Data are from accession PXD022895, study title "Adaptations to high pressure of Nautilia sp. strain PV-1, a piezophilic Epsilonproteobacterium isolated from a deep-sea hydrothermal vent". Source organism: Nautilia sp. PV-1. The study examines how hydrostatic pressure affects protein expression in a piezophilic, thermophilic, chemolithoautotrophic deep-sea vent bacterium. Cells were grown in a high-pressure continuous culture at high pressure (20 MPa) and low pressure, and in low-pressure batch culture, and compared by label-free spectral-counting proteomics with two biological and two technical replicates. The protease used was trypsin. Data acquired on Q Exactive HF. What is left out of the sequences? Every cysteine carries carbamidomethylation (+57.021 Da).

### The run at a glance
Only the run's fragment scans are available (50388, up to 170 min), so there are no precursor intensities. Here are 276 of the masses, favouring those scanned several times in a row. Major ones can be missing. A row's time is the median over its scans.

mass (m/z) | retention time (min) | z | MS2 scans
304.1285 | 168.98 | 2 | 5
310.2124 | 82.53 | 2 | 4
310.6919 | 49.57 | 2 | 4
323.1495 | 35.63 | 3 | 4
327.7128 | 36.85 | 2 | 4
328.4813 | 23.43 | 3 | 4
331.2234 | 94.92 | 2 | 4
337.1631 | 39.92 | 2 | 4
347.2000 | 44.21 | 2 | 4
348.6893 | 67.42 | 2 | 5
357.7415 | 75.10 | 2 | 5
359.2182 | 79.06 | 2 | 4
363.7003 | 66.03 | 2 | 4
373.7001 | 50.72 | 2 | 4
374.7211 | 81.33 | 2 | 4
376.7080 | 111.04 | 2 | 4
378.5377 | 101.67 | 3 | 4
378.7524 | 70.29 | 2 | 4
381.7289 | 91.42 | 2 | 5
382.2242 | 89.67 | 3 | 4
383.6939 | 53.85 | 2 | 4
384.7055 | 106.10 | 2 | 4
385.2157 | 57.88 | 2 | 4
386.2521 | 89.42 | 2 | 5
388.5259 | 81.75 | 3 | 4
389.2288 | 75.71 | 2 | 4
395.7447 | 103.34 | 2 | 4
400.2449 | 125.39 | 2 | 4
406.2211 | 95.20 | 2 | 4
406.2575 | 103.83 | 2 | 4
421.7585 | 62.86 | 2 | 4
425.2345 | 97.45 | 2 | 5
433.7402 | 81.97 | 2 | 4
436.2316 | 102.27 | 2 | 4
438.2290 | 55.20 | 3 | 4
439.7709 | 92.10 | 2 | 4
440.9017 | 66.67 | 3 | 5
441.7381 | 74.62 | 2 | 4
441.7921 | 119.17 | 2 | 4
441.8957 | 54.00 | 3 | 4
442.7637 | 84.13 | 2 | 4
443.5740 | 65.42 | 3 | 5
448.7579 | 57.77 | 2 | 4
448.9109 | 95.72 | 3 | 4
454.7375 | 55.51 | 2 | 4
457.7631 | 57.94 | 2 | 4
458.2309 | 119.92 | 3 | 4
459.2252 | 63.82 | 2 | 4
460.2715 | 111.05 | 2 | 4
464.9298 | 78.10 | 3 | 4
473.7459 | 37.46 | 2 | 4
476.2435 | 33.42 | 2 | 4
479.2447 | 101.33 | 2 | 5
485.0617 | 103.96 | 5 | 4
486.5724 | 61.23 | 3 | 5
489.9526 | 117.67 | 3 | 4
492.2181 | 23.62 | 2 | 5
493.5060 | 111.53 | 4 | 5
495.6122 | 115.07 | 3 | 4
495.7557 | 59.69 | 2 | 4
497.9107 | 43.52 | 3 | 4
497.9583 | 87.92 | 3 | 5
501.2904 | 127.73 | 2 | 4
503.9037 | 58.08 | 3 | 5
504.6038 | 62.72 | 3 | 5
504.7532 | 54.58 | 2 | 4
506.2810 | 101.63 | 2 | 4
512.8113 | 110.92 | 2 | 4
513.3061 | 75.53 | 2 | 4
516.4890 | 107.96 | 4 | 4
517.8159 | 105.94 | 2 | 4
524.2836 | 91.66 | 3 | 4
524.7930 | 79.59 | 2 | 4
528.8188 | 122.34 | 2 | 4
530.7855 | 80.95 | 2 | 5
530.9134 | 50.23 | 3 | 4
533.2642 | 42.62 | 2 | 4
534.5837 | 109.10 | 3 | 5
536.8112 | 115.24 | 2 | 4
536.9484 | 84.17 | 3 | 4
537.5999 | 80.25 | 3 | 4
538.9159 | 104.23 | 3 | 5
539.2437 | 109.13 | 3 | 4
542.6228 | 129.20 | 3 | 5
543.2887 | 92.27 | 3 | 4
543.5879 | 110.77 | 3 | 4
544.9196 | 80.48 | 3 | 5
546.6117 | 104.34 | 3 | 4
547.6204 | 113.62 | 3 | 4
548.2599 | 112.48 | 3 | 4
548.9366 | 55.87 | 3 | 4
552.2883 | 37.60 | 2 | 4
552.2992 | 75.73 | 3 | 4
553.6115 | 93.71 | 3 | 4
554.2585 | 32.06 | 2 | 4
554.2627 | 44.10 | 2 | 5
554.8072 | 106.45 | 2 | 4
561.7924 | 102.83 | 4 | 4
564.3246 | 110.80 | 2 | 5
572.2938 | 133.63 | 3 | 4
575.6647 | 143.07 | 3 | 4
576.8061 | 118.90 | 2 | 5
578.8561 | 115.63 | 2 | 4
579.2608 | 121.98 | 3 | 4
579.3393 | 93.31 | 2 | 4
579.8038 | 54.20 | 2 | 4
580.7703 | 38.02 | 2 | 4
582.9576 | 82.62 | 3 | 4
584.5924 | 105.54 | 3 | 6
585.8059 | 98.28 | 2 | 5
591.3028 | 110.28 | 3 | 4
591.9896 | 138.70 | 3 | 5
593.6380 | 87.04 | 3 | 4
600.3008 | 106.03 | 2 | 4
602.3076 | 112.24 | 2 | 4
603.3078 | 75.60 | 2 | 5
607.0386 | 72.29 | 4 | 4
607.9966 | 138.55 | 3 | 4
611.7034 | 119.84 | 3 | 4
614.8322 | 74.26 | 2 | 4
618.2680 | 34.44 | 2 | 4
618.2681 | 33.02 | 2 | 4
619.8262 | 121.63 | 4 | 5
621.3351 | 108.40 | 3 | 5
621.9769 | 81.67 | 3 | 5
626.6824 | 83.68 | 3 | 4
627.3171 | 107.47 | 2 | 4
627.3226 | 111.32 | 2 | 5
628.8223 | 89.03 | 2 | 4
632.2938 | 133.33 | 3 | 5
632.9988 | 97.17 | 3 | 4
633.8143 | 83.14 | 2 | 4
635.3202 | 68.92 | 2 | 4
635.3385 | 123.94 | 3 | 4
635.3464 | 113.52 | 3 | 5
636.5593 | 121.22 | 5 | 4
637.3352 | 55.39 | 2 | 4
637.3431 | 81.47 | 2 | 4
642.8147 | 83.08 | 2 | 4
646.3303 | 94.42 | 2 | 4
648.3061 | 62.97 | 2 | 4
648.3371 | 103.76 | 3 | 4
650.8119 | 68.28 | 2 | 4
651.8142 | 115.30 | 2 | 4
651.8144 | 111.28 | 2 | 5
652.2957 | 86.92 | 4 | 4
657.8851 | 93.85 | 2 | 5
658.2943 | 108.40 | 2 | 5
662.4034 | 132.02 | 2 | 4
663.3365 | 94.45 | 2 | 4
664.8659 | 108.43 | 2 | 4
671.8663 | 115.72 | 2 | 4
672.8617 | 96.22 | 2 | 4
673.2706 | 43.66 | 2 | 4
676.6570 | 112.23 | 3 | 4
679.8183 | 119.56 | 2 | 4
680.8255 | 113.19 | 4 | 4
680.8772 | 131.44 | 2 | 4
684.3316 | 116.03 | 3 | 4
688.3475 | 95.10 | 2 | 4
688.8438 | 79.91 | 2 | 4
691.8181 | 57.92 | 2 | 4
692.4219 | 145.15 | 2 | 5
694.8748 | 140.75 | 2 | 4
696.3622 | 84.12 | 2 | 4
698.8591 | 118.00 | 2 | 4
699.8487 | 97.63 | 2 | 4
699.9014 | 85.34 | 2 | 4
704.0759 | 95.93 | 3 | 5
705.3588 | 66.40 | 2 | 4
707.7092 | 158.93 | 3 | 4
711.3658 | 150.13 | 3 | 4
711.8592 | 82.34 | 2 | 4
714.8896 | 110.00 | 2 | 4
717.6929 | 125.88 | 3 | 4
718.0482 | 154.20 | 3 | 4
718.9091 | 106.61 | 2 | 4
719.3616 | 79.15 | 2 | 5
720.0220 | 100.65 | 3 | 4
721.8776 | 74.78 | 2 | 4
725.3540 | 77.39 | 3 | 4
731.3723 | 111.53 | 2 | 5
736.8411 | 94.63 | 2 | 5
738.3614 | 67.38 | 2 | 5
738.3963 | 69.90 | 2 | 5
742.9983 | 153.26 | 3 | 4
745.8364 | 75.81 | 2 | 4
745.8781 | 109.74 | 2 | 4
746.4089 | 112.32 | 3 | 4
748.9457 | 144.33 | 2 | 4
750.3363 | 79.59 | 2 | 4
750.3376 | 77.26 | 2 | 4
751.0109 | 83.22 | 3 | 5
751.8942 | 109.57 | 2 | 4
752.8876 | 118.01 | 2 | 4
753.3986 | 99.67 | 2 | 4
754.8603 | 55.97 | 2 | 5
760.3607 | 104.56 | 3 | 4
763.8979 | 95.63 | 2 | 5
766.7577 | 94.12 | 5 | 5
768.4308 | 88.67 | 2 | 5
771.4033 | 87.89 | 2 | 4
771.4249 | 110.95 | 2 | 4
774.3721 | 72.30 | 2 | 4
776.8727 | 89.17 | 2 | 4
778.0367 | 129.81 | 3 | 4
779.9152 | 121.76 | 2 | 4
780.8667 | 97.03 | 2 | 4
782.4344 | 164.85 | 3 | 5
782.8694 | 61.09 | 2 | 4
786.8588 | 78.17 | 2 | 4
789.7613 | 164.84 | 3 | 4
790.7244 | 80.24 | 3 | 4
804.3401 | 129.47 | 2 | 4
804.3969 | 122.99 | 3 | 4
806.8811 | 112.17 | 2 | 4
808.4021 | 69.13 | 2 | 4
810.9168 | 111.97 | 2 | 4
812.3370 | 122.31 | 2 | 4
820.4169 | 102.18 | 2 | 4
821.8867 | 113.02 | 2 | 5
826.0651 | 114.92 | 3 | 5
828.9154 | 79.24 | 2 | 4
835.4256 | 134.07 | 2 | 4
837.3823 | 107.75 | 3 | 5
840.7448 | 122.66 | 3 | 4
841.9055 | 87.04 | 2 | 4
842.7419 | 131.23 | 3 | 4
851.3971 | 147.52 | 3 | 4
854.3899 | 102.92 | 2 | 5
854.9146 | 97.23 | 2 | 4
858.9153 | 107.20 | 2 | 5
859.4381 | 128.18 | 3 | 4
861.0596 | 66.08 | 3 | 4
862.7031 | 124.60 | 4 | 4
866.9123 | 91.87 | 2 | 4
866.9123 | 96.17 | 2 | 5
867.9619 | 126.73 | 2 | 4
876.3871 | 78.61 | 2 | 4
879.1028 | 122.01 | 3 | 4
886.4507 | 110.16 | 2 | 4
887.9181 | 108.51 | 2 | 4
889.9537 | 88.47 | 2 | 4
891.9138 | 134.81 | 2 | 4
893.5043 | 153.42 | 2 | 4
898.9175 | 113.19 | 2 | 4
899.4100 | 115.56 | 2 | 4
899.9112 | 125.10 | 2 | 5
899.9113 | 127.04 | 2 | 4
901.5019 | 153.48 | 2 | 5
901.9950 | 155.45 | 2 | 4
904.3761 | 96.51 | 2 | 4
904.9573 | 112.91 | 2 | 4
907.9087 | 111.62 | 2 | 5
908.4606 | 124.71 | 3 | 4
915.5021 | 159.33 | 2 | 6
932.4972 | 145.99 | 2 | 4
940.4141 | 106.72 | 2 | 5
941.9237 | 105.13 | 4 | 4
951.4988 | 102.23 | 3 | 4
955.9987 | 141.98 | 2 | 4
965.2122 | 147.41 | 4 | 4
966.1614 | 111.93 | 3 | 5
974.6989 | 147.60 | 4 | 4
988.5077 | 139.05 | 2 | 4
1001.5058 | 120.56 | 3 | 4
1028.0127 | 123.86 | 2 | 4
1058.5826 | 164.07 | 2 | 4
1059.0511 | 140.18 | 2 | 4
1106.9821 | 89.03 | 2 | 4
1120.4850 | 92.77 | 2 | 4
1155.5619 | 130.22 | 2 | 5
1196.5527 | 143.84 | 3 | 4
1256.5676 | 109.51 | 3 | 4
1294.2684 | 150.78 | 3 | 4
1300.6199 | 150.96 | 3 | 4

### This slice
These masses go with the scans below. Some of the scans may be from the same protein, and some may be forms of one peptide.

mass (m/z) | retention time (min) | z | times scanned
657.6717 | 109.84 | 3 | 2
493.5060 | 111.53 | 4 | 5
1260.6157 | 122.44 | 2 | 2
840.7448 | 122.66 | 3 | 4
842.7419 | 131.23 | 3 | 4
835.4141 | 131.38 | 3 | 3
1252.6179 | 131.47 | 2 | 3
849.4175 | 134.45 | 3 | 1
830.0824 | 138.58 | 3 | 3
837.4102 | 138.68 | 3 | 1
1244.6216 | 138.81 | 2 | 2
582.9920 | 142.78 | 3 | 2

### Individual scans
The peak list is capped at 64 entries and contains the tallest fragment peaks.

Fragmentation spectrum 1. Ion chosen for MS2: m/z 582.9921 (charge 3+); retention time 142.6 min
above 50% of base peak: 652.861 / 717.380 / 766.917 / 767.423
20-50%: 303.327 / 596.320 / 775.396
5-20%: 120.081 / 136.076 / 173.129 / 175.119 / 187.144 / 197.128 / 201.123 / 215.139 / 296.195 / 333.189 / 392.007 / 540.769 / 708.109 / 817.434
Sequence: LTVELIAPIALEEGTR and a sodium ion in place of a proton (+21.982 Da), position not fixed by the fragments
Certainty: possible, 40%
Could also be: none of these, possible, 60%
From: Elongation factor Tu (tuf, B9L7I8, Nautilia profundicola), if the peptide is right
Fragment annotation:
mz,ion
767.42,y14++ iso1
766.92,y14++
717.38,y13++
652.86,y12++
596.32,y11++
215.14,b2
197.13,b2-H2O
201.12,int TV
187.14,a2
173.13,int TV-CO
817.43,y15++
296.20,b3-H2O
333.19,y3
175.12,y1

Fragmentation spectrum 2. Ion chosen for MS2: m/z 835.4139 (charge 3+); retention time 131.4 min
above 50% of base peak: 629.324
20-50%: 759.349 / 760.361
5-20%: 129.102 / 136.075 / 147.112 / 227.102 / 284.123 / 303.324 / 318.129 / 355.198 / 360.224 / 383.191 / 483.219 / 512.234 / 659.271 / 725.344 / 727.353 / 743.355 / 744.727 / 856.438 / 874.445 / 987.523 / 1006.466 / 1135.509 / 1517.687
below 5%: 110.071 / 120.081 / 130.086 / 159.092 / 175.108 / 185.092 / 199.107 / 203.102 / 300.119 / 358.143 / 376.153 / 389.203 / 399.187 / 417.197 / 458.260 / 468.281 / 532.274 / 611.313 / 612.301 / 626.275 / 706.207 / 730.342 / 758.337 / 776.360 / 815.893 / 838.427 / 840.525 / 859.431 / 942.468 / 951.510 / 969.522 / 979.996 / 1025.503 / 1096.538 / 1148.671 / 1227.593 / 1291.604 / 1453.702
Sequence: TTDVTGSVILPEGVEM[+15.9949]VMPGDNVK
Certainty: confident, 99%
Could also be: n/a
From: Elongation factor Tu (tuf, B9L7I8, Nautilia profundicola)
Fragment annotation:
mz,ion
629.32,y6
760.36,y7
759.35,y14++
318.13,b3
284.12,int PEG
743.36,b8-H2O
659.27,int PEGVEM[+15.9949]
512.23,int PEGVE
1517.69,y14
360.22,y3
227.10,int PE
727.35,y14-CH4SO++
856.44,b9-H2O
129.10,y1-H2O
383.19,int PEGV
1135.51,y10
483.22,int PGDNV
874.45,b9
147.11,y1
1006.47,y9
987.52,b10
859.43,y8
611.31,y6-H2O
1291.60,y12
175.11,a2
185.09,b2-H2O
417.20,b4
199.11,int PE-CO
815.89,y15++
399.19,b4-H2O
1453.70,y14-CH4SO
942.47,y9-CH4SO
969.52,b10-H2O
300.12,b3-H2O
203.10,b2
612.30,y6-NH3
358.14,int VEM[+15.9949]-H2O
532.27,y5
389.20,a4
130.09,y1-NH3
376.15,int VEM[+15.9949]
1227.59,y12-CH4SO

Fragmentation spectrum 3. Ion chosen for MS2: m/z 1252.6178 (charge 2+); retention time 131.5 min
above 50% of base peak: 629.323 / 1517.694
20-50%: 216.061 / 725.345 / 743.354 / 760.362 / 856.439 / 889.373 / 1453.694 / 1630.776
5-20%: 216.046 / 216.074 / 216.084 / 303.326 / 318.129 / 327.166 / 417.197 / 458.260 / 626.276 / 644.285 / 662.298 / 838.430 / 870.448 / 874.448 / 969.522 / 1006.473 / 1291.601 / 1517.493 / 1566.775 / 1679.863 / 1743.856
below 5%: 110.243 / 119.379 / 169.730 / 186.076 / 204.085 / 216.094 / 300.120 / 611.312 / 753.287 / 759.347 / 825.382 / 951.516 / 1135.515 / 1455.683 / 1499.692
Same neutral mass as scan 2, in a different charge state and at about the same time. The peaks in common include scan 2's b9, y6, y7, y9, y10, y12, y14 and y14++.
Sequence: TTDVTGSVILPEGVEM[+15.9949]VMPGDNVK
Certainty: probable, 90%
Could also be: n/a
From: Elongation factor Tu (tuf, B9L7I8, Nautilia profundicola)
Fragment annotation:
mz,ion
1517.69,y14
629.32,y6
1453.69,y14-CH4SO
743.35,b8-H2O
760.36,y7
1630.78,y15
856.44,b9-H2O
1743.86,y16
318.13,b3
417.20,b4
644.29,b7-H2O
969.52,b10-H2O
874.45,b9
1291.60,y12
662.30,b7
1566.78,y15-CH4SO
1679.86,y16-CH4SO
1006.47,y9
300.12,b3-H2O
1135.52,y10
1499.69,y14-H2O
611.31,y6-H2O
759.35,y14++

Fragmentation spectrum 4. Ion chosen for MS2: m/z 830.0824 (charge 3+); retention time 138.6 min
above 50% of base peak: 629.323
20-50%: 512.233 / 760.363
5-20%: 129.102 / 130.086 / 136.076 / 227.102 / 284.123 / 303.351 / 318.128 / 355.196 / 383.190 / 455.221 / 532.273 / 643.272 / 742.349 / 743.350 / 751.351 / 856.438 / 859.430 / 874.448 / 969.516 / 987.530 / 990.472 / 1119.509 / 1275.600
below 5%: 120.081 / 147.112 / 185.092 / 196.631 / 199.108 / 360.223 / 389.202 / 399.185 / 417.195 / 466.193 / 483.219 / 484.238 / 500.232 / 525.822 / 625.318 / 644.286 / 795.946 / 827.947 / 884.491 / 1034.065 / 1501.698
Against scan 2, the neutral mass is about 15.99 Da lighter. Recurring here: scan 2's b9, b10, y1, y3, y5, y6, y7 and y8. Moved by the same mass, divided by the ion's charge: that scan's y9 to 990.47, y10 to 1119.51, y12 to 1275.60, y14 to 1501.70, y14++ to 751.35.
Sequence: TTDVTGSVILPEGVEMVMPGDNVK
Certainty: confident, 99%
Could also be: n/a
From: Elongation factor Tu (tuf, B9L7I8, Nautilia profundicola)
Fragment annotation:
mz,ion
629.32,y6
760.36,y7
512.23,int PEGVE
859.43,y8
743.35,b8-H2O
284.12,int PEG
990.47,y9
129.10,y1-H2O
751.35,y14++
969.52,b10-H2O
1119.51,y10
856.44,b9-H2O
130.09,y1-NH3
383.19,int PEGV
987.53,b10
227.10,int PE
874.45,b9
742.35,y7-H2O
643.27,int PEGVEM
318.13,b3
532.27,y5
1275.60,y12
644.29,b7-H2O
1501.70,y14
147.11,y1
483.22,int PGDNV
360.22,y3
500.23,b5-H2O
399.19,b4-H2O
417.20,b4
185.09,b2-H2O
199.11,int PE-CO
389.20,a4

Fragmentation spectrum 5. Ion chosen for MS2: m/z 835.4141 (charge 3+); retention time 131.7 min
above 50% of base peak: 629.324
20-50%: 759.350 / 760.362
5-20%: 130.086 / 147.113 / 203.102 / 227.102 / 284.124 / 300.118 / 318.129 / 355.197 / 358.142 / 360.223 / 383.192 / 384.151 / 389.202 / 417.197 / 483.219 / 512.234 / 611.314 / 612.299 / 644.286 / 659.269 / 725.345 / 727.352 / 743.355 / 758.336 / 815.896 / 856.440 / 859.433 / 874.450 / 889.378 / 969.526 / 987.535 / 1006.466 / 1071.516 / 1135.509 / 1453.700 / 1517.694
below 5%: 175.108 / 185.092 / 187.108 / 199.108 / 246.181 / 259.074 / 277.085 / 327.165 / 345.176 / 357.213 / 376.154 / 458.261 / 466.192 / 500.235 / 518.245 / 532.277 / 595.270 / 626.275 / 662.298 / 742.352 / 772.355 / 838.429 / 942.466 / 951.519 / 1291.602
The same neutral mass as scan 3, in a different charge state and at about the same time. Shared peaks include that scan's b9, y6, y7, y9, y10, y12, y14 and y14++.
Sequence: TTDVTGSVILPEGVEM[+15.9949]VMPGDNVK
Certainty: confident, 99%
Could also be: n/a
From: Elongation factor Tu (tuf, B9L7I8, Nautilia profundicola)
Fragment annotation:
mz,ion
629.32,y6
760.36,y7
759.35,y14++
318.13,b3
284.12,int PEG
743.36,b8-H2O
859.43,y8
659.27,int PEGVEM[+15.9949]
1517.69,y14
1135.51,y10
512.23,int PEGVE
227.10,int PE
874.45,b9
1006.47,y9
483.22,int PGDNV
856.44,b9-H2O
383.19,int PEGV
300.12,b3-H2O
727.35,y14-CH4SO++
360.22,y3
969.53,b10-H2O
644.29,b7-H2O
417.20,b4
1453.70,y14-CH4SO
147.11,y1
987.54,b10
203.10,b2
389.20,a4
358.14,int VEM[+15.9949]-H2O
1071.52,y10-CH4SO
815.90,y15++
611.31,y6-H2O
384.15,int PGDN
612.30,y6-NH3
130.09,y1-NH3
942.47,y9-CH4SO
532.28,y5
1291.60,y12
199.11,int PE-CO
185.09,b2-H2O
376.15,int VEM[+15.9949]
662.30,b7
500.24,b5-H2O
518.25,b5
277.09,int EM[+15.9949]
357.21,int GSVI
259.07,int EM[+15.9949]-H2O
742.35,y7-H2O
246.18,y2
345.18,int VTGS
175.11,a2
187.11,int SV

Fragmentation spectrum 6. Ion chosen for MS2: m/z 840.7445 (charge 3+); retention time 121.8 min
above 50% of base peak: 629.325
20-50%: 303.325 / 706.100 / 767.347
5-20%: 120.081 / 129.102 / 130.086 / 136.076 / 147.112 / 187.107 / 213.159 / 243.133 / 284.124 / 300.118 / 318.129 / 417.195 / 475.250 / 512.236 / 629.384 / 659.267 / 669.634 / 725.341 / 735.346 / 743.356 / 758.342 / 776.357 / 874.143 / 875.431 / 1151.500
Compared with scan 3, the neutral mass is about 15.99 Da heavier. The peaks in common include scan 3's b3, b4 and y6. Shifted by that mass, divided by the ion's charge: scan 3's y7 to 776.36, y10 to 1151.50, y14++ to 767.35.
Sequence: TTDVTGSVILPEGVEM[+15.9949]VM[+15.9949]PGDNVK
Certainty: probable, 90%
Could also be: n/a
From: Elongation factor Tu (tuf, B9L7I8, Nautilia profundicola)
Fragment annotation:
mz,ion
629.33,y6
767.35,y14++
875.43,y8
743.36,b8-H2O
776.36,y7
147.11,y1
475.25,y4
318.13,b3
735.35,y14-CH4SO++
129.10,y1-H2O
130.09,y1-NH3
1151.50,y10
659.27,int PEGVEM[+15.9949]
512.24,int PEGVE
758.34,y7-H2O
417.20,b4
284.12,int PEG
300.12,b3-H2O
187.11,int SV
213.16,int VI

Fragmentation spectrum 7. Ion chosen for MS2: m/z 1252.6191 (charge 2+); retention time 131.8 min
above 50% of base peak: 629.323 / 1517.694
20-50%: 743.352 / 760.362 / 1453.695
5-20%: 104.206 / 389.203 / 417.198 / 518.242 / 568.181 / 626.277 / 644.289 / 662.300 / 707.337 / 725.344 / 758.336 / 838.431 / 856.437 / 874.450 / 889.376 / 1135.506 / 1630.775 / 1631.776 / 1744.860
The same precursor as scan 3 and at about the same time. The peaks in common include scan 3's b4, b7, b9, y6, y7, y10, y14 and y15.
Sequence: TTDVTGSVILPEGVEM[+15.9949]VMPGDNVK
Certainty: probable, 90%
Could also be: n/a
From: Elongation factor Tu (tuf, B9L7I8, Nautilia profundicola)
Fragment annotation:
mz,ion
629.32,y6
1517.69,y14
1453.70,y14-CH4SO
743.35,b8-H2O
760.36,y7
1744.86,b17
644.29,b7-H2O
1631.78,y15 iso1
1630.78,y15
874.45,b9
1135.51,y10
662.30,b7
856.44,b9-H2O
389.20,a4
417.20,b4
518.24,b5

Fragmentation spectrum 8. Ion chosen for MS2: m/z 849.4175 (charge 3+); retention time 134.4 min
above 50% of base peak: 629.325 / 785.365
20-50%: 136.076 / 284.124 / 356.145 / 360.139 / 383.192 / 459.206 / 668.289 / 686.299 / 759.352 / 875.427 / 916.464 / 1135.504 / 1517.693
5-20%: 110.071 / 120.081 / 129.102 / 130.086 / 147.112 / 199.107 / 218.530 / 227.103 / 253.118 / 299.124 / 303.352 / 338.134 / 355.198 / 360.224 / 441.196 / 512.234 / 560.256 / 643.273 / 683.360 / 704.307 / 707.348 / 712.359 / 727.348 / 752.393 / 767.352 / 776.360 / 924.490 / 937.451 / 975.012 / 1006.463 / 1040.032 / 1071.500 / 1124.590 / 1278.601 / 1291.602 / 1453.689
Relative to scan 6, this peptide measures about 26.02 Da heavier. The peaks in common include that scan's y1, y6, y7 and y8.
Sequence: [+42.0106]-TTDVTGSVILPEGVEMVM[+15.9949]PGDNVK
Certainty: probable, 85%
Could also be: none of these, unlikely, 15%
From: Elongation factor Tu (tuf, B9L7I8, Nautilia profundicola)
Fragment annotation:
mz,ion
629.33,y6
785.37,b8-H2O
759.35,y14++
686.30,b7-H2O
875.43,y8
1517.69,y14
360.14,b3
284.12,int PEG
916.46,b9
459.21,b4
1135.50,y10
383.19,int PEGV
512.23,int PEGVE
776.36,y7
360.22,y3
129.10,y1-H2O
1453.69,y14-CH4SO
227.10,b2-H2O
704.31,b7
727.35,y14-CH4SO++
147.11,y1
712.36,y7-CH4SO
441.20,b4-H2O
560.26,b5
1006.46,y9
130.09,y1-NH3
1291.60,y12
643.27,int PEGVEM

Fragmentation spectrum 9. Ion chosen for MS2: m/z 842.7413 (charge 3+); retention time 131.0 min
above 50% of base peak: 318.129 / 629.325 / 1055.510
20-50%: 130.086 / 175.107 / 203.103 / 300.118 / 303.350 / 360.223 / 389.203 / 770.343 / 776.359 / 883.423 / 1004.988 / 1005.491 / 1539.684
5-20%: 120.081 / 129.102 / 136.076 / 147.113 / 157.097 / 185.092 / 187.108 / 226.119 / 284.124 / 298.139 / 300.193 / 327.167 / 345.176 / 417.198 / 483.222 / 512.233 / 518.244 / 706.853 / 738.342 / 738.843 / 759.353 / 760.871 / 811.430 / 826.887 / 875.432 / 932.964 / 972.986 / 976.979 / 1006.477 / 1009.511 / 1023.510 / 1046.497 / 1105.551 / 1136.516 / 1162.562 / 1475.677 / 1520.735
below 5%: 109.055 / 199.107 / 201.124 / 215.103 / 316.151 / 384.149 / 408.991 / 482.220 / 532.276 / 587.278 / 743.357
Compared with scan 6, the neutral mass is about 5.99 Da heavier. Shared peaks include scan 6's b3, b4, y1, y6, y7 and y8. Shifted by that mass, divided by the ion's charge: scan 6's y14++ to 770.34.
Sequence: TTDVTGSVILPEGVEMVM[+15.9949]PGDNVK and a sodium ion in place of a proton (+21.982 Da), position not fixed by the fragments
Certainty: probable, 90%
Could also be: n/a
From: Elongation factor Tu (tuf, B9L7I8, Nautilia profundicola)
Fragment annotation:
mz,ion
629.33,y6
318.13,b3
1055.51,y20++
770.34,y14++
1005.49,y19++ iso1
1539.68,y14
300.12,b3-H2O
776.36,y7
203.10,b2
175.11,a2
360.22,y3
130.09,y1-NH3
389.20,a4
883.42,y16++
1004.99,y19++
185.09,b2-H2O
187.11,int SV
826.89,y15++
972.99,y19-CH4SO++
1006.48,y9
147.11,y1
129.10,y1-H2O
417.20,b4
1162.56,y22++
345.18,int VTGS
1023.51,y20-CH4SO++
932.96,y17++
738.34,y14-CH4SO++
518.24,b5
157.10,int GV
483.22,int PGDNV
300.19,int SVI
811.43,y8-CH4SO
1520.74,b15
875.43,y8
298.14,int TDV-H2O
1475.68,y14-CH4SO
1046.50,y20-H2O++
532.28,y5
743.36,b8-H2O
384.15,int PGDN
316.15,int TDV
201.12,int VT
215.10,int DV

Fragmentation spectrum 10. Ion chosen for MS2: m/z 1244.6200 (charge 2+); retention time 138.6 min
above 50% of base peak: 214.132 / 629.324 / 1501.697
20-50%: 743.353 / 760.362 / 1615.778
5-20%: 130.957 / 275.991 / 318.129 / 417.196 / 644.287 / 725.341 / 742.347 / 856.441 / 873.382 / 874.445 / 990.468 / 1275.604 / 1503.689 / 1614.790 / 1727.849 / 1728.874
Same neutral mass as scan 4, in a different charge state and at about the same time. Recurring here: scan 4's b3, b4, b9, y6, y7, y9, y12 and y14.
Sequence: TTDVTGSVILPEGVEMVMPGDNVK
Certainty: probable, 90%
Could also be: n/a
From: Elongation factor Tu (tuf, B9L7I8, Nautilia profundicola)
Fragment annotation:
mz,ion
629.32,y6
1501.70,y14
760.36,y7
743.35,b8-H2O
644.29,b7-H2O
1727.85,y16
1614.79,y15
874.45,b9
318.13,b3
1728.87,b17
990.47,y9
417.20,b4
856.44,b9-H2O
742.35,y7-H2O
1275.60,y12

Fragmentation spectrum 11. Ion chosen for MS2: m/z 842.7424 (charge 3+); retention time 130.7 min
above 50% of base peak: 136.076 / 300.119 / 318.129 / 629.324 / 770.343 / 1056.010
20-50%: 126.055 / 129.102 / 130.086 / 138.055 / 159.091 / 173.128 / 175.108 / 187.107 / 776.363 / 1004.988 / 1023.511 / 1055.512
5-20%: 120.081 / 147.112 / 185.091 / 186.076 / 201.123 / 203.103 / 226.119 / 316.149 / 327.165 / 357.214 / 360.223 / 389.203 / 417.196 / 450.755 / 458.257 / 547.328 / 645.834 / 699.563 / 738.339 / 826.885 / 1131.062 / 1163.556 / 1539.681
Sequence: TTDVTGSVILPEGVEMVM[+15.9949]PGDNVK and a sodium ion in place of a proton (+21.982 Da), position not fixed by the fragments
Certainty: possible, 40%
Could also be: none of these, possible, 60%
From: Elongation factor Tu (tuf, B9L7I8, Nautilia profundicola), if the peptide is right
Fragment annotation:
mz,ion
629.32,y6
318.13,b3
300.12,b3-H2O
770.34,y14++
1023.51,y20-CH4SO++
130.09,y1-NH3
1004.99,y19++
175.11,a2
187.11,int SV
173.13,int VT-CO
1055.51,y20++
776.36,y7
129.10,y1-H2O
1539.68,y14
201.12,int VT
203.10,b2
147.11,y1
826.89,y15++
357.21,int GSVI
316.15,int TDV
389.20,a4
185.09,b2-H2O
360.22,y3
417.20,b4

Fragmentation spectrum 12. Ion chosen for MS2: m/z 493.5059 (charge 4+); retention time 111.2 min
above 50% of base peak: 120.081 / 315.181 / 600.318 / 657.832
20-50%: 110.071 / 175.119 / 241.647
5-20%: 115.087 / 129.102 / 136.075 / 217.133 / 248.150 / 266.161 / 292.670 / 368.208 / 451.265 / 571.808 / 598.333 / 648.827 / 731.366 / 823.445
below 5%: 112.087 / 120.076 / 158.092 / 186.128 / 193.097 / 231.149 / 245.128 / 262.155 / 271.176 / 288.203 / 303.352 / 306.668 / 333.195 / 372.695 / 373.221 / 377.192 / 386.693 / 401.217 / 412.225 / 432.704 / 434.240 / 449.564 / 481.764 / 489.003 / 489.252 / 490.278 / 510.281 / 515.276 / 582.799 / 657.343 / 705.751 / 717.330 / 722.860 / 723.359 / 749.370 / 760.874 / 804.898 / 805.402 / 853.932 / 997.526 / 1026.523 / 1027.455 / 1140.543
Sequence: HKPFFN[+0.9840]GYRPQFYIR
Certainty: confident, 99%
Could also be: n/a
From: Elongation factor Tu (tuf, B9L7I8, Nautilia profundicola)
Fragment annotation:
mz,ion
600.32,y9++
657.83,y10++
120.08,immonium F
110.07,immonium H
175.12,y1
823.45,y6
731.37,y11++
136.08,immonium Y
266.16,b2
571.81,y8++
217.13,int PF-CO
248.15,b2-H2O
598.33,y4
451.27,y3
657.34,b5
245.13,int PF
377.19,int GYR
288.20,y2
271.18,y2-NH3
510.28,b4
158.09,y1-NH3
412.23,y6++
481.76,y7-NH3++
386.69,b6++
434.24,y3-NH3
805.40,y12++ iso1
373.22,int KPF
804.90,y12++
489.25,precursor-NH3++++
760.87,b12++
490.28,y7++
112.09,immonium R-NH3
722.86,y11-NH3++
489.00,precursor-H2O++++

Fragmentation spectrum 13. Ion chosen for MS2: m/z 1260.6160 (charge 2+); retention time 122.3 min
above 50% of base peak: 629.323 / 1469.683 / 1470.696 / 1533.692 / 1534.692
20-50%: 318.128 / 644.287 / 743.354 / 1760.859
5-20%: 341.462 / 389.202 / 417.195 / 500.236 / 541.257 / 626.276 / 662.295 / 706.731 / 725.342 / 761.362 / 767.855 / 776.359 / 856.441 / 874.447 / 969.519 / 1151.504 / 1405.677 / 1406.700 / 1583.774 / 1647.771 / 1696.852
Same neutral mass as scan 6, in a different charge state and at about the same time. The peaks in common include that scan's b3, b4, y6, y7 and y10.
Sequence: TTDVTGSVILPEGVEM[+15.9949]VM[+15.9949]PGDNVK
Certainty: probable, 90%
Could also be: n/a
From: Elongation factor Tu (tuf, B9L7I8, Nautilia profundicola)
Fragment annotation:
mz,ion
1534.69,y14 iso1
629.32,y6
1533.69,y14
1469.68,y14-CH4SO
743.35,b8-H2O
644.29,b7-H2O
318.13,b3
417.20,b4
874.45,b9
500.24,b5-H2O
761.36,b8
856.44,b9-H2O
776.36,y7
969.52,b10-H2O
389.20,a4
1151.50,y10
662.30,b7

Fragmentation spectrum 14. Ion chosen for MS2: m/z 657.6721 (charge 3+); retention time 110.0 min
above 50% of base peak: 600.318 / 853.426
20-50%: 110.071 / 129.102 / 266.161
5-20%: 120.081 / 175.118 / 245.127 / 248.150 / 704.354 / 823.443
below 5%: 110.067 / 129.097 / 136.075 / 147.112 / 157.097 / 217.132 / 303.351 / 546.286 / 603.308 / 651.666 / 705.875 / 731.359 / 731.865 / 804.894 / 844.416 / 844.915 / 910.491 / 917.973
Same neutral mass as scan 12, in a different charge state. The peaks in common include scan 12's b2, y1, y6, y9++, y11++ and y12++.
Sequence: HKPFFN[+0.9840]GYRPQFYIR
Certainty: probable, 90%
Could also be: n/a
From: Elongation factor Tu (tuf, B9L7I8, Nautilia profundicola)
Fragment annotation:
mz,ion
853.43,y13++
600.32,y9++
110.07,immonium H
266.16,b2
248.15,b2-H2O
175.12,y1
823.44,y6
120.08,immonium F
245.13,int PF
136.08,immonium Y
217.13,int PF-CO
844.92,y13-NH3++
731.87,y11++ iso1
804.89,y12++
651.67,precursor-H2O+++
731.36,y11++

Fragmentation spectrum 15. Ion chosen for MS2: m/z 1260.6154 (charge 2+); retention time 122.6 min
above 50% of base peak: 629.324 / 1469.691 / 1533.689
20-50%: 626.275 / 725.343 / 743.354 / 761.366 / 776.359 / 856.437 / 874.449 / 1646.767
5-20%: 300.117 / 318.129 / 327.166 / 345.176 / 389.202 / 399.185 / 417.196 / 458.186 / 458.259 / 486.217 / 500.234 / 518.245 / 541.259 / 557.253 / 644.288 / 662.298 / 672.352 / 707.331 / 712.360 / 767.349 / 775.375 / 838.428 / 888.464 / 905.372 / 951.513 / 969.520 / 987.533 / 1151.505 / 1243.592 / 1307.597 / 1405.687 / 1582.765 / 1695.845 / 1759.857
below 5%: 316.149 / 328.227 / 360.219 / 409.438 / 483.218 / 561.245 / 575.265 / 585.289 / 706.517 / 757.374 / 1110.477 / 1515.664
The same precursor as scan 13 and at about the same time. Recurring here: scan 13's b4, b7, b8, b9, y6, y7, y10 and y14.
Sequence: TTDVTGSVILPEGVEM[+15.9949]VM[+15.9949]PGDNVK
Certainty: confident, 99%
Could also be: n/a
From: Elongation factor Tu (tuf, B9L7I8, Nautilia profundicola)
Fragment annotation:
mz,ion
1533.69,y14
1469.69,y14-CH4SO
629.32,y6
743.35,b8-H2O
856.44,b9-H2O
874.45,b9
761.37,b8
1646.77,y15
776.36,y7
417.20,b4
644.29,b7-H2O
1582.77,y15-CH4SO
969.52,b10-H2O
318.13,b3
389.20,a4
662.30,b7
987.53,b10
500.23,b5-H2O
1307.60,y12
518.25,b5
1151.51,y10
1243.59,y12-CH4SO
399.19,b4-H2O
767.35,y14++
1759.86,y16
712.36,y7-CH4SO
345.18,int VTGS
300.12,b3-H2O
557.25,b6-H2O
316.15,int TDV
360.22,y3
575.27,b6
483.22,int PGDNV

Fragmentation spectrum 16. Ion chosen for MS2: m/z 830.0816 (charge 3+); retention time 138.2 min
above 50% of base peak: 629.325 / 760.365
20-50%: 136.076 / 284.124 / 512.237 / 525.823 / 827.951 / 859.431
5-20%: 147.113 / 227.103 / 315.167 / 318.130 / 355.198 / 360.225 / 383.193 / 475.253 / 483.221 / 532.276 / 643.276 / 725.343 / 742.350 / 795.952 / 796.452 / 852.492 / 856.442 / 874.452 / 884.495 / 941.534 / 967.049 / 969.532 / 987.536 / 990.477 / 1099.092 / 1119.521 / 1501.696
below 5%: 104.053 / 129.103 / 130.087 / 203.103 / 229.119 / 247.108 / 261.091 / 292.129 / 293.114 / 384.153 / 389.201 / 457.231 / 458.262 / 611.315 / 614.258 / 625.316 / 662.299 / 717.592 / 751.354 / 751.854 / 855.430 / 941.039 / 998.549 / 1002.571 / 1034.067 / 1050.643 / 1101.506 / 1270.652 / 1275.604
The same precursor as scan 4 and at about the same time. Recurring here: that scan's y6, y7, y8, y9, y10, y12, y14 and y14++.
Sequence: TTDVTGSVILPEGVEMVMPGDNVK
Certainty: confident, 99%
Could also be: n/a
From: Elongation factor Tu (tuf, B9L7I8, Nautilia profundicola)
Fragment annotation:
mz,ion
629.33,y6
760.37,y7
512.24,int PEGVE
859.43,y8
284.12,int PEG
742.35,y7-H2O
360.23,y3
990.48,y9
969.53,b10-H2O
318.13,b3
475.25,y4
1119.52,y10
383.19,int PEGV
987.54,b10
856.44,b9-H2O
227.10,int PE
874.45,b9
1501.70,y14
643.28,int PEGVEM
315.17,y6++
532.28,y5
483.22,int PGDNV
147.11,y1
129.10,y1-H2O
1275.60,y12
751.85,y14++ iso1
611.32,y6-H2O
130.09,y1-NH3
751.35,y14++
203.10,b2
229.12,int VE
384.15,int PGDN
1101.51,y10-H2O
1270.65,b13
662.30,b7
104.05,immonium M
261.09,int EM
855.43,y16-H2O++

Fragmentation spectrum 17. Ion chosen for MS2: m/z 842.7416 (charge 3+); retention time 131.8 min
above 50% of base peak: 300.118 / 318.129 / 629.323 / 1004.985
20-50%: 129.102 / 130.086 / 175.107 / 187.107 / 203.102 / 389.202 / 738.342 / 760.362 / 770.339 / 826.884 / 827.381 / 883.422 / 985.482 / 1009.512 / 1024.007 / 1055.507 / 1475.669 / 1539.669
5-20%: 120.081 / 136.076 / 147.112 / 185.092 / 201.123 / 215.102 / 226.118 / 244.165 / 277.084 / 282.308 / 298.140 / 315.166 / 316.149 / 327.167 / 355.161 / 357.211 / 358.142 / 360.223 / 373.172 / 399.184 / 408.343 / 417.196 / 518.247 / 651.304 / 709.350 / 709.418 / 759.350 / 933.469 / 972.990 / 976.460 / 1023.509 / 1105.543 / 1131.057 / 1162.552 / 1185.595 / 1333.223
Same precursor as scan 9. A modification may sit on another residue here, which would move the fragments between the two sites. Shared peaks include scan 9's y6, y14, y14++, y15++, y16++, y19++, y20++ and y22++.
Sequence: TTDVTGSVILPEGVEM[+15.9949]VMPGDNVK plus a sodium ion in place of a proton (+21.982 Da), site not determined
Certainty: probable, 90%
Could also be: n/a
From: Elongation factor Tu (tuf, B9L7I8, Nautilia profundicola)
Fragment annotation:
mz,ion
629.32,y6
318.13,b3
300.12,b3-H2O
1004.99,y19++
1055.51,y20++
770.34,y14++
175.11,a2
738.34,y14-CH4SO++
883.42,y16++
203.10,b2
1539.67,y14
130.09,y1-NH3
760.36,y7
827.38,y15++ iso1
389.20,a4
187.11,int SV
1475.67,y14-CH4SO
129.10,y1-H2O
826.88,y15++
1024.01,y20-CH4SO++ iso1
147.11,y1
185.09,b2-H2O
360.22,y3
1162.55,y22++
417.20,b4
357.21,int GSVI
972.99,y19-CH4SO++
316.15,int TDV
1023.51,y20-CH4SO++
277.08,int EM[+15.9949]
518.25,b5
399.18,b4-H2O
201.12,int VT
373.17,int DVTG
298.14,int TDV-H2O
215.10,int DV
315.17,y6++

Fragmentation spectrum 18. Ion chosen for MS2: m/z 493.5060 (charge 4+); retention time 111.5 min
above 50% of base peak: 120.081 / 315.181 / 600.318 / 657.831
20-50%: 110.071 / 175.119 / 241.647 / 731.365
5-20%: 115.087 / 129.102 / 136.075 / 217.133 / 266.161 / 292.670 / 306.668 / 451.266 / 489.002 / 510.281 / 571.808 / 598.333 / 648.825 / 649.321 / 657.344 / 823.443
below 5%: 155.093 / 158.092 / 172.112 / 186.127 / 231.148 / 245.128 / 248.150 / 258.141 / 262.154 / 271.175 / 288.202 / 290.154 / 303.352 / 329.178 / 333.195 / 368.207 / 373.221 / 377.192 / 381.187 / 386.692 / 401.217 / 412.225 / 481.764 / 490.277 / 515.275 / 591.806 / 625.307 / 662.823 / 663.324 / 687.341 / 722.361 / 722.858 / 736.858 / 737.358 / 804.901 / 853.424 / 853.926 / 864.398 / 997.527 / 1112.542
The same precursor as scan 12 and at about the same time. Shared peaks include scan 12's y6, y6++, y7++, y8++, y9++, y10++, y11++ and y12++.
Sequence: HKPFFN[+0.9840]GYRPQFYIR
Certainty: confident, 99%
Could also be: n/a
From: Elongation factor Tu (tuf, B9L7I8, Nautilia profundicola)
Fragment annotation:
mz,ion
600.32,y9++
657.83,y10++
120.08,immonium F
110.07,immonium H
731.37,y11++
175.12,y1
823.44,y6
136.08,immonium Y
266.16,b2
649.32,y10-NH3++
571.81,y8++
451.27,y3
510.28,b4
598.33,y4
217.13,int PF-CO
489.00,precursor-H2O++++
657.34,b5
288.20,y2
412.23,y6++
248.15,b2-H2O
804.90,y12++
329.18,b5++
245.13,int PF
377.19,int GYR
481.76,y7-NH3++
490.28,y7++
271.18,y2-NH3
158.09,y1-NH3
853.93,y13++ iso1
722.86,y11-NH3++
687.34,b11++
373.22,int KPF
591.81,y9-NH3++
386.69,b6++
853.42,y13++

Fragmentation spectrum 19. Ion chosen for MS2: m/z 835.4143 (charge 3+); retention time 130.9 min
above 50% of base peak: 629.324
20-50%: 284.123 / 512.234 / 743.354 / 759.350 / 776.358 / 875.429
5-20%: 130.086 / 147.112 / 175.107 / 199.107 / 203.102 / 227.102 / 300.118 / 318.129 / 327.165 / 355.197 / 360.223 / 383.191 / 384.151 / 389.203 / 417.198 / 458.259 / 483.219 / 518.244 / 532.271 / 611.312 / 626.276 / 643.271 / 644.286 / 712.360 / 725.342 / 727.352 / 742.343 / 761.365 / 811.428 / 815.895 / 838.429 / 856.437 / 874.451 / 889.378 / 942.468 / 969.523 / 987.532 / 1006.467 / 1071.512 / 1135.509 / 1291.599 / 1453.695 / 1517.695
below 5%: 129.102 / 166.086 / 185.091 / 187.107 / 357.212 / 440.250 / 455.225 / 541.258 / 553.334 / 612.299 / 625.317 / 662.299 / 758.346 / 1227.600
The same neutral mass as scan 3, in a different charge state. A modification may sit on another residue here, which would move the fragments between the two sites. Recurring here: that scan's b7, b9, y6, y9, y10, y12, y14 and y14++.
Sequence: TTDVTGSVILPEGVEMVM[+15.9949]PGDNVK
Certainty: confident, 99%
Could also be: n/a
From: Elongation factor Tu (tuf, B9L7I8, Nautilia profundicola)
Fragment annotation:
mz,ion
629.32,y6
776.36,y7
284.12,int PEG
759.35,y14++
743.35,b8-H2O
512.23,int PEGVE
875.43,y8
1135.51,y10
1517.70,y14
318.13,b3
227.10,int PE
712.36,y7-CH4SO
1006.47,y9
383.19,int PEGV
761.37,b8
856.44,b9-H2O
874.45,b9
644.29,b7-H2O
360.22,y3
300.12,b3-H2O
483.22,int PGDNV
727.35,y14-CH4SO++
969.52,b10-H2O
1071.51,y10-CH4SO
1291.60,y12
987.53,b10
417.20,b4
199.11,int PE-CO
1453.70,y14-CH4SO
130.09,y1-NH3
643.27,int PEGVEM
811.43,y8-CH4SO
203.10,b2
532.27,y5
815.90,y15++
389.20,a4
175.11,a2
611.31,y6-H2O
384.15,int PGDN
147.11,y1
942.47,y9-CH4SO
518.24,b5
612.30,y6-NH3
187.11,int SV
129.10,y1-H2O
662.30,b7
185.09,b2-H2O
357.21,int GSVI
1227.60,y12-CH4SO
758.35,y7-H2O

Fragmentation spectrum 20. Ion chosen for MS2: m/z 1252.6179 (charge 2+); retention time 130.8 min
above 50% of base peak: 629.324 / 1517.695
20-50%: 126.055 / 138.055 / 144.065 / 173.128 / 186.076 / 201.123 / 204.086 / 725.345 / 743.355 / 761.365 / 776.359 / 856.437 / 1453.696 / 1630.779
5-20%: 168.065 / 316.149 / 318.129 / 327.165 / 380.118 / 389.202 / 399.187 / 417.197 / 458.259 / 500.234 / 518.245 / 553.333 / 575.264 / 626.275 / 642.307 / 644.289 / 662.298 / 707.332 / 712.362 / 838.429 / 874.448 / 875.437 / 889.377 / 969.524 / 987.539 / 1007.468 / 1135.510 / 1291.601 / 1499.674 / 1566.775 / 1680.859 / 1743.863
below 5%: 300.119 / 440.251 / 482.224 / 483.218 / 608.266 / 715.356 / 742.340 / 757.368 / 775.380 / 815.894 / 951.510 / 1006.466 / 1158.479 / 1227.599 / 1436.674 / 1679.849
The same neutral mass as scan 19, in a different charge state and at about the same time. Recurring here: scan 19's b10, y6, y7, y9, y10, y12, y14 and y15++.
Sequence: TTDVTGSVILPEGVEMVM[+15.9949]PGDNVK
Certainty: confident, 99%
Could also be: n/a
From: Elongation factor Tu (tuf, B9L7I8, Nautilia profundicola)
Fragment annotation:
mz,ion
1517.70,y14
629.32,y6
1453.70,y14-CH4SO
173.13,int VT-CO
743.36,b8-H2O
776.36,y7
1630.78,y15
856.44,b9-H2O
201.12,int VT
761.37,b8
644.29,b7-H2O
874.45,b9
712.36,y7-CH4SO
318.13,b3
1743.86,y16
1291.60,y12
662.30,b7
969.52,b10-H2O
1135.51,y10
1566.78,y15-CH4SO
417.20,b4
389.20,a4
399.19,b4-H2O
1499.67,y14-H2O
316.15,int TDV
500.23,b5-H2O
518.25,b5
575.26,b6
987.54,b10
1006.47,y9
483.22,int PGDNV
1227.60,y12-CH4SO
815.89,y15++
300.12,b3-H2O

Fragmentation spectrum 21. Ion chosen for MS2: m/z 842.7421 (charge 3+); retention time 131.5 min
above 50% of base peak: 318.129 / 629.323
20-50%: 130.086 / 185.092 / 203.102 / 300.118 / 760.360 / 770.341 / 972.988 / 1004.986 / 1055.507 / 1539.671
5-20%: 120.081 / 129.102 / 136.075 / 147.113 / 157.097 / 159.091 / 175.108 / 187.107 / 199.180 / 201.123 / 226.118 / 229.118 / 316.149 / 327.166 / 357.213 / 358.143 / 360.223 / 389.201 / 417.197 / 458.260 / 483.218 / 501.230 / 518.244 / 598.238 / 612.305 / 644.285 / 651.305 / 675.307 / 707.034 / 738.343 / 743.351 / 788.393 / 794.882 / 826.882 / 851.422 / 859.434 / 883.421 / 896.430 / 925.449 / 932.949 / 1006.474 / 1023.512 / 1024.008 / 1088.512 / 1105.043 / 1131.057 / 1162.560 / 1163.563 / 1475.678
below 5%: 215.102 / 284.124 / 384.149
Same precursor as scan 17 and at about the same time. The peaks in common include scan 17's y7, y14, y14++, y15++, y16++, y19++, y20++ and y22++.
Sequence: TTDVTGSVILPEGVEM[+15.9949]VMPGDNVK with a sodium ion in place of a proton (+21.982 Da) (unlocalised)
Certainty: probable, 90%
Could also be: n/a
From: Elongation factor Tu (tuf, B9L7I8, Nautilia profundicola)
Fragment annotation:
mz,ion
629.32,y6
318.13,b3
300.12,b3-H2O
1539.67,y14
1055.51,y20++
203.10,b2
1004.99,y19++
760.36,y7
130.09,y1-NH3
770.34,y14++
185.09,b2-H2O
972.99,y19-CH4SO++
417.20,b4
187.11,int SV
826.88,y15++
360.22,y3
883.42,y16++
175.11,a2
1006.47,y9
389.20,a4
129.10,y1-H2O
1475.68,y14-CH4SO
201.12,int VT
738.34,y14-CH4SO++
157.10,int GV
794.88,y15-CH4SO++
518.24,b5
859.43,y8
1105.04,y21++
483.22,int PGDNV
1162.56,y22++
743.35,b8-H2O
147.11,y1
357.21,int GSVI
229.12,int VE
851.42,y16-CH4SO++
316.15,int TDV
1023.51,y20-CH4SO++
644.29,b7-H2O
384.15,int PGDN
215.10,int DV

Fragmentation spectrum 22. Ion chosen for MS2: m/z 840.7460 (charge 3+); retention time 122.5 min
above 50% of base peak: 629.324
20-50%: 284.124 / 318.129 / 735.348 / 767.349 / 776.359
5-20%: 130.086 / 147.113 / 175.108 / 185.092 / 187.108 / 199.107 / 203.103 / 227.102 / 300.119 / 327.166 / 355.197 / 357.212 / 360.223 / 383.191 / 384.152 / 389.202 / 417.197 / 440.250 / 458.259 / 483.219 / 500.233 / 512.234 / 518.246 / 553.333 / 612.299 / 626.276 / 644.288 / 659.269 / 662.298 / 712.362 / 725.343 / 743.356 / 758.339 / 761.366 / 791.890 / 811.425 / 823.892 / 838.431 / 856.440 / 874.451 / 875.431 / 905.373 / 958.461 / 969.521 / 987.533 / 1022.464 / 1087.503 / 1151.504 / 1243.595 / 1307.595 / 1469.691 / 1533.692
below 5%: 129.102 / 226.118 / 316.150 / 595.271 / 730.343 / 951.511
Same neutral mass as scan 15, in a different charge state and at about the same time. Shared peaks include scan 15's b10, y3, y6, y7, y10, y12, y14 and y14++.
Sequence: TTDVTGSVILPEGVEM[+15.9949]VM[+15.9949]PGDNVK
Certainty: confident, 99%
Could also be: n/a
From: Elongation factor Tu (tuf, B9L7I8, Nautilia profundicola)
Fragment annotation:
mz,ion
629.32,y6
767.35,y14++
776.36,y7
318.13,b3
735.35,y14-CH4SO++
284.12,int PEG
1469.69,y14-CH4SO
743.36,b8-H2O
227.10,int PE
1533.69,y14
875.43,y8
1151.50,y10
856.44,b9-H2O
300.12,b3-H2O
383.19,int PEGV
417.20,b4
874.45,b9
512.23,int PEGVE
1022.46,y9
761.37,b8
360.22,y3
712.36,y7-CH4SO
659.27,int PEGVEM[+15.9949]
389.20,a4
147.11,y1
203.10,b2
483.22,int PGDNV
1087.50,y10-CH4SO
130.09,y1-NH3
175.11,a2
987.53,b10
187.11,int SV
644.29,b7-H2O
1307.60,y12
791.89,y15-CH4SO++
823.89,y15++
662.30,b7
969.52,b10-H2O
357.21,int GSVI
1243.60,y12-CH4SO
185.09,b2-H2O
811.43,y8-CH4SO
199.11,int PE-CO
384.15,int PGDN
958.46,y9-CH4SO
518.25,b5
500.23,b5-H2O
612.30,y6-NH3
129.10,y1-H2O
316.15,int TDV

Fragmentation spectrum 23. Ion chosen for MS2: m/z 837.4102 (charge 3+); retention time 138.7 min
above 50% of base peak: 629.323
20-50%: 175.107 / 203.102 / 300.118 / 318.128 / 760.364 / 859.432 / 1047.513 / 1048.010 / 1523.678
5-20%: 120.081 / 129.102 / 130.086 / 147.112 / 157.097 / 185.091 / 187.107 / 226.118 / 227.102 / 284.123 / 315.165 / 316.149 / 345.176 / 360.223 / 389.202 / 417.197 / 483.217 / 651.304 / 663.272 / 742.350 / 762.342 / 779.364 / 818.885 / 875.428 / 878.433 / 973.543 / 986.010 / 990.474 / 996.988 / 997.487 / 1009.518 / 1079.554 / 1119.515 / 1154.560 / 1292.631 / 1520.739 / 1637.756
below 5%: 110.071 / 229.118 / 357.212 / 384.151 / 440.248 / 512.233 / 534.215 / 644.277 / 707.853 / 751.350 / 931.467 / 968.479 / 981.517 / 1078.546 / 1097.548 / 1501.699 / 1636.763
Relative to scan 9, the neutral mass is about 15.99 Da lighter. Shared peaks include scan 9's b2, b3, b4, b15, y1, y3 and y6. Moved by the same mass, divided by the ion's charge: scan 9's y7 to 760.36, y8 to 859.43, y9 to 990.47, y14 to 1523.68, y14++ to 762.34.
Sequence: TTDVTGSVILPEGVEMVMPGDNVK with a sodium ion in place of a proton (+21.982 Da); the site is not settled
Certainty: probable, 90%
Could also be: n/a
From: Elongation factor Tu (tuf, B9L7I8, Nautilia profundicola)
Fragment annotation:
mz,ion
629.32,y6
760.36,y7
318.13,b3
1048.01,y20++ iso1
1523.68,y14
300.12,b3-H2O
859.43,y8
1047.51,y20++
175.11,a2
203.10,b2
997.49,y19++ iso1
762.34,y14++
1154.56,y22++
990.47,y9
130.09,y1-NH3
483.22,int PGDNV
360.22,y3
185.09,b2-H2O
1119.52,y10
389.20,a4
187.11,int SV
996.99,y19++
875.43,y16++
147.11,y1
818.89,y15++
316.15,int TDV
129.10,y1-H2O
417.20,b4
157.10,int GV
742.35,y7-H2O
1637.76,y15 iso1
1520.74,b15
315.17,y6++
345.18,int VTGS
1292.63,b13
384.15,int PGDN
534.22,int PE[+21.9819]GVE
1636.76,y15
229.12,int VE
968.48,y18++
357.21,int GSVI

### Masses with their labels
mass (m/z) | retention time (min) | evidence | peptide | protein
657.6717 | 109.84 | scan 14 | HKPFFN[+0.9840]GYRPQFYIR | tuf
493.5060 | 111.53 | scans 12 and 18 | HKPFFN[+0.9840]GYRPQFYIR | tuf
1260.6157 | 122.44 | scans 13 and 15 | TTDVTGSVILPEGVEM[+15.9949]VM[+15.9949]PGDNVK | tuf
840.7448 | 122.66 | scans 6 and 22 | TTDVTGSVILPEGVEM[+15.9949]VM[+15.9949]PGDNVK | tuf
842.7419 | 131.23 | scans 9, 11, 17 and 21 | TTDVTGSVILPEGVEM[+15.9949]VMPGDNVK with a sodium ion in place of a proton (+21.982 Da); the site is not settled | tuf
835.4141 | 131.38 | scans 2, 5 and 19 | TTDVTGSVILPEGVEM[+15.9949]VMPGDNVK | tuf
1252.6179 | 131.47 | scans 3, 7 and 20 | TTDVTGSVILPEGVEMVM[+15.9949]PGDNVK | tuf
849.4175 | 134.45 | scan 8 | [+42.0106]-TTDVTGSVILPEGVEMVM[+15.9949]PGDNVK | tuf
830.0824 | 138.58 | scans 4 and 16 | TTDVTGSVILPEGVEMVMPGDNVK | tuf
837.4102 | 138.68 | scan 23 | TTDVTGSVILPEGVEMVMPGDNVK plus a sodium ion in place of a proton (+21.982 Da), site not determined | tuf
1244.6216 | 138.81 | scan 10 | TTDVTGSVILPEGVEMVMPGDNVK | tuf
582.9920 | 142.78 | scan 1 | LTVELIAPIALEEGTR with a sodium ion in place of a proton (+21.982 Da) (unlocalised) (only a guess) | tuf, if the peptide is right

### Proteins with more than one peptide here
- Scans 2, 3, 4, 5, 6, 7, 8, 9, 10, 12, 13, 14, 15, 16, 17, 18, 19, 20, 21, 22 and 23: 2 peptides of Elongation factor Tu (tuf, B9L7I8, Nautilia profundicola). These scans cover residues 325-363 of its 399 residues. Scans 1 and 11 may belong here too.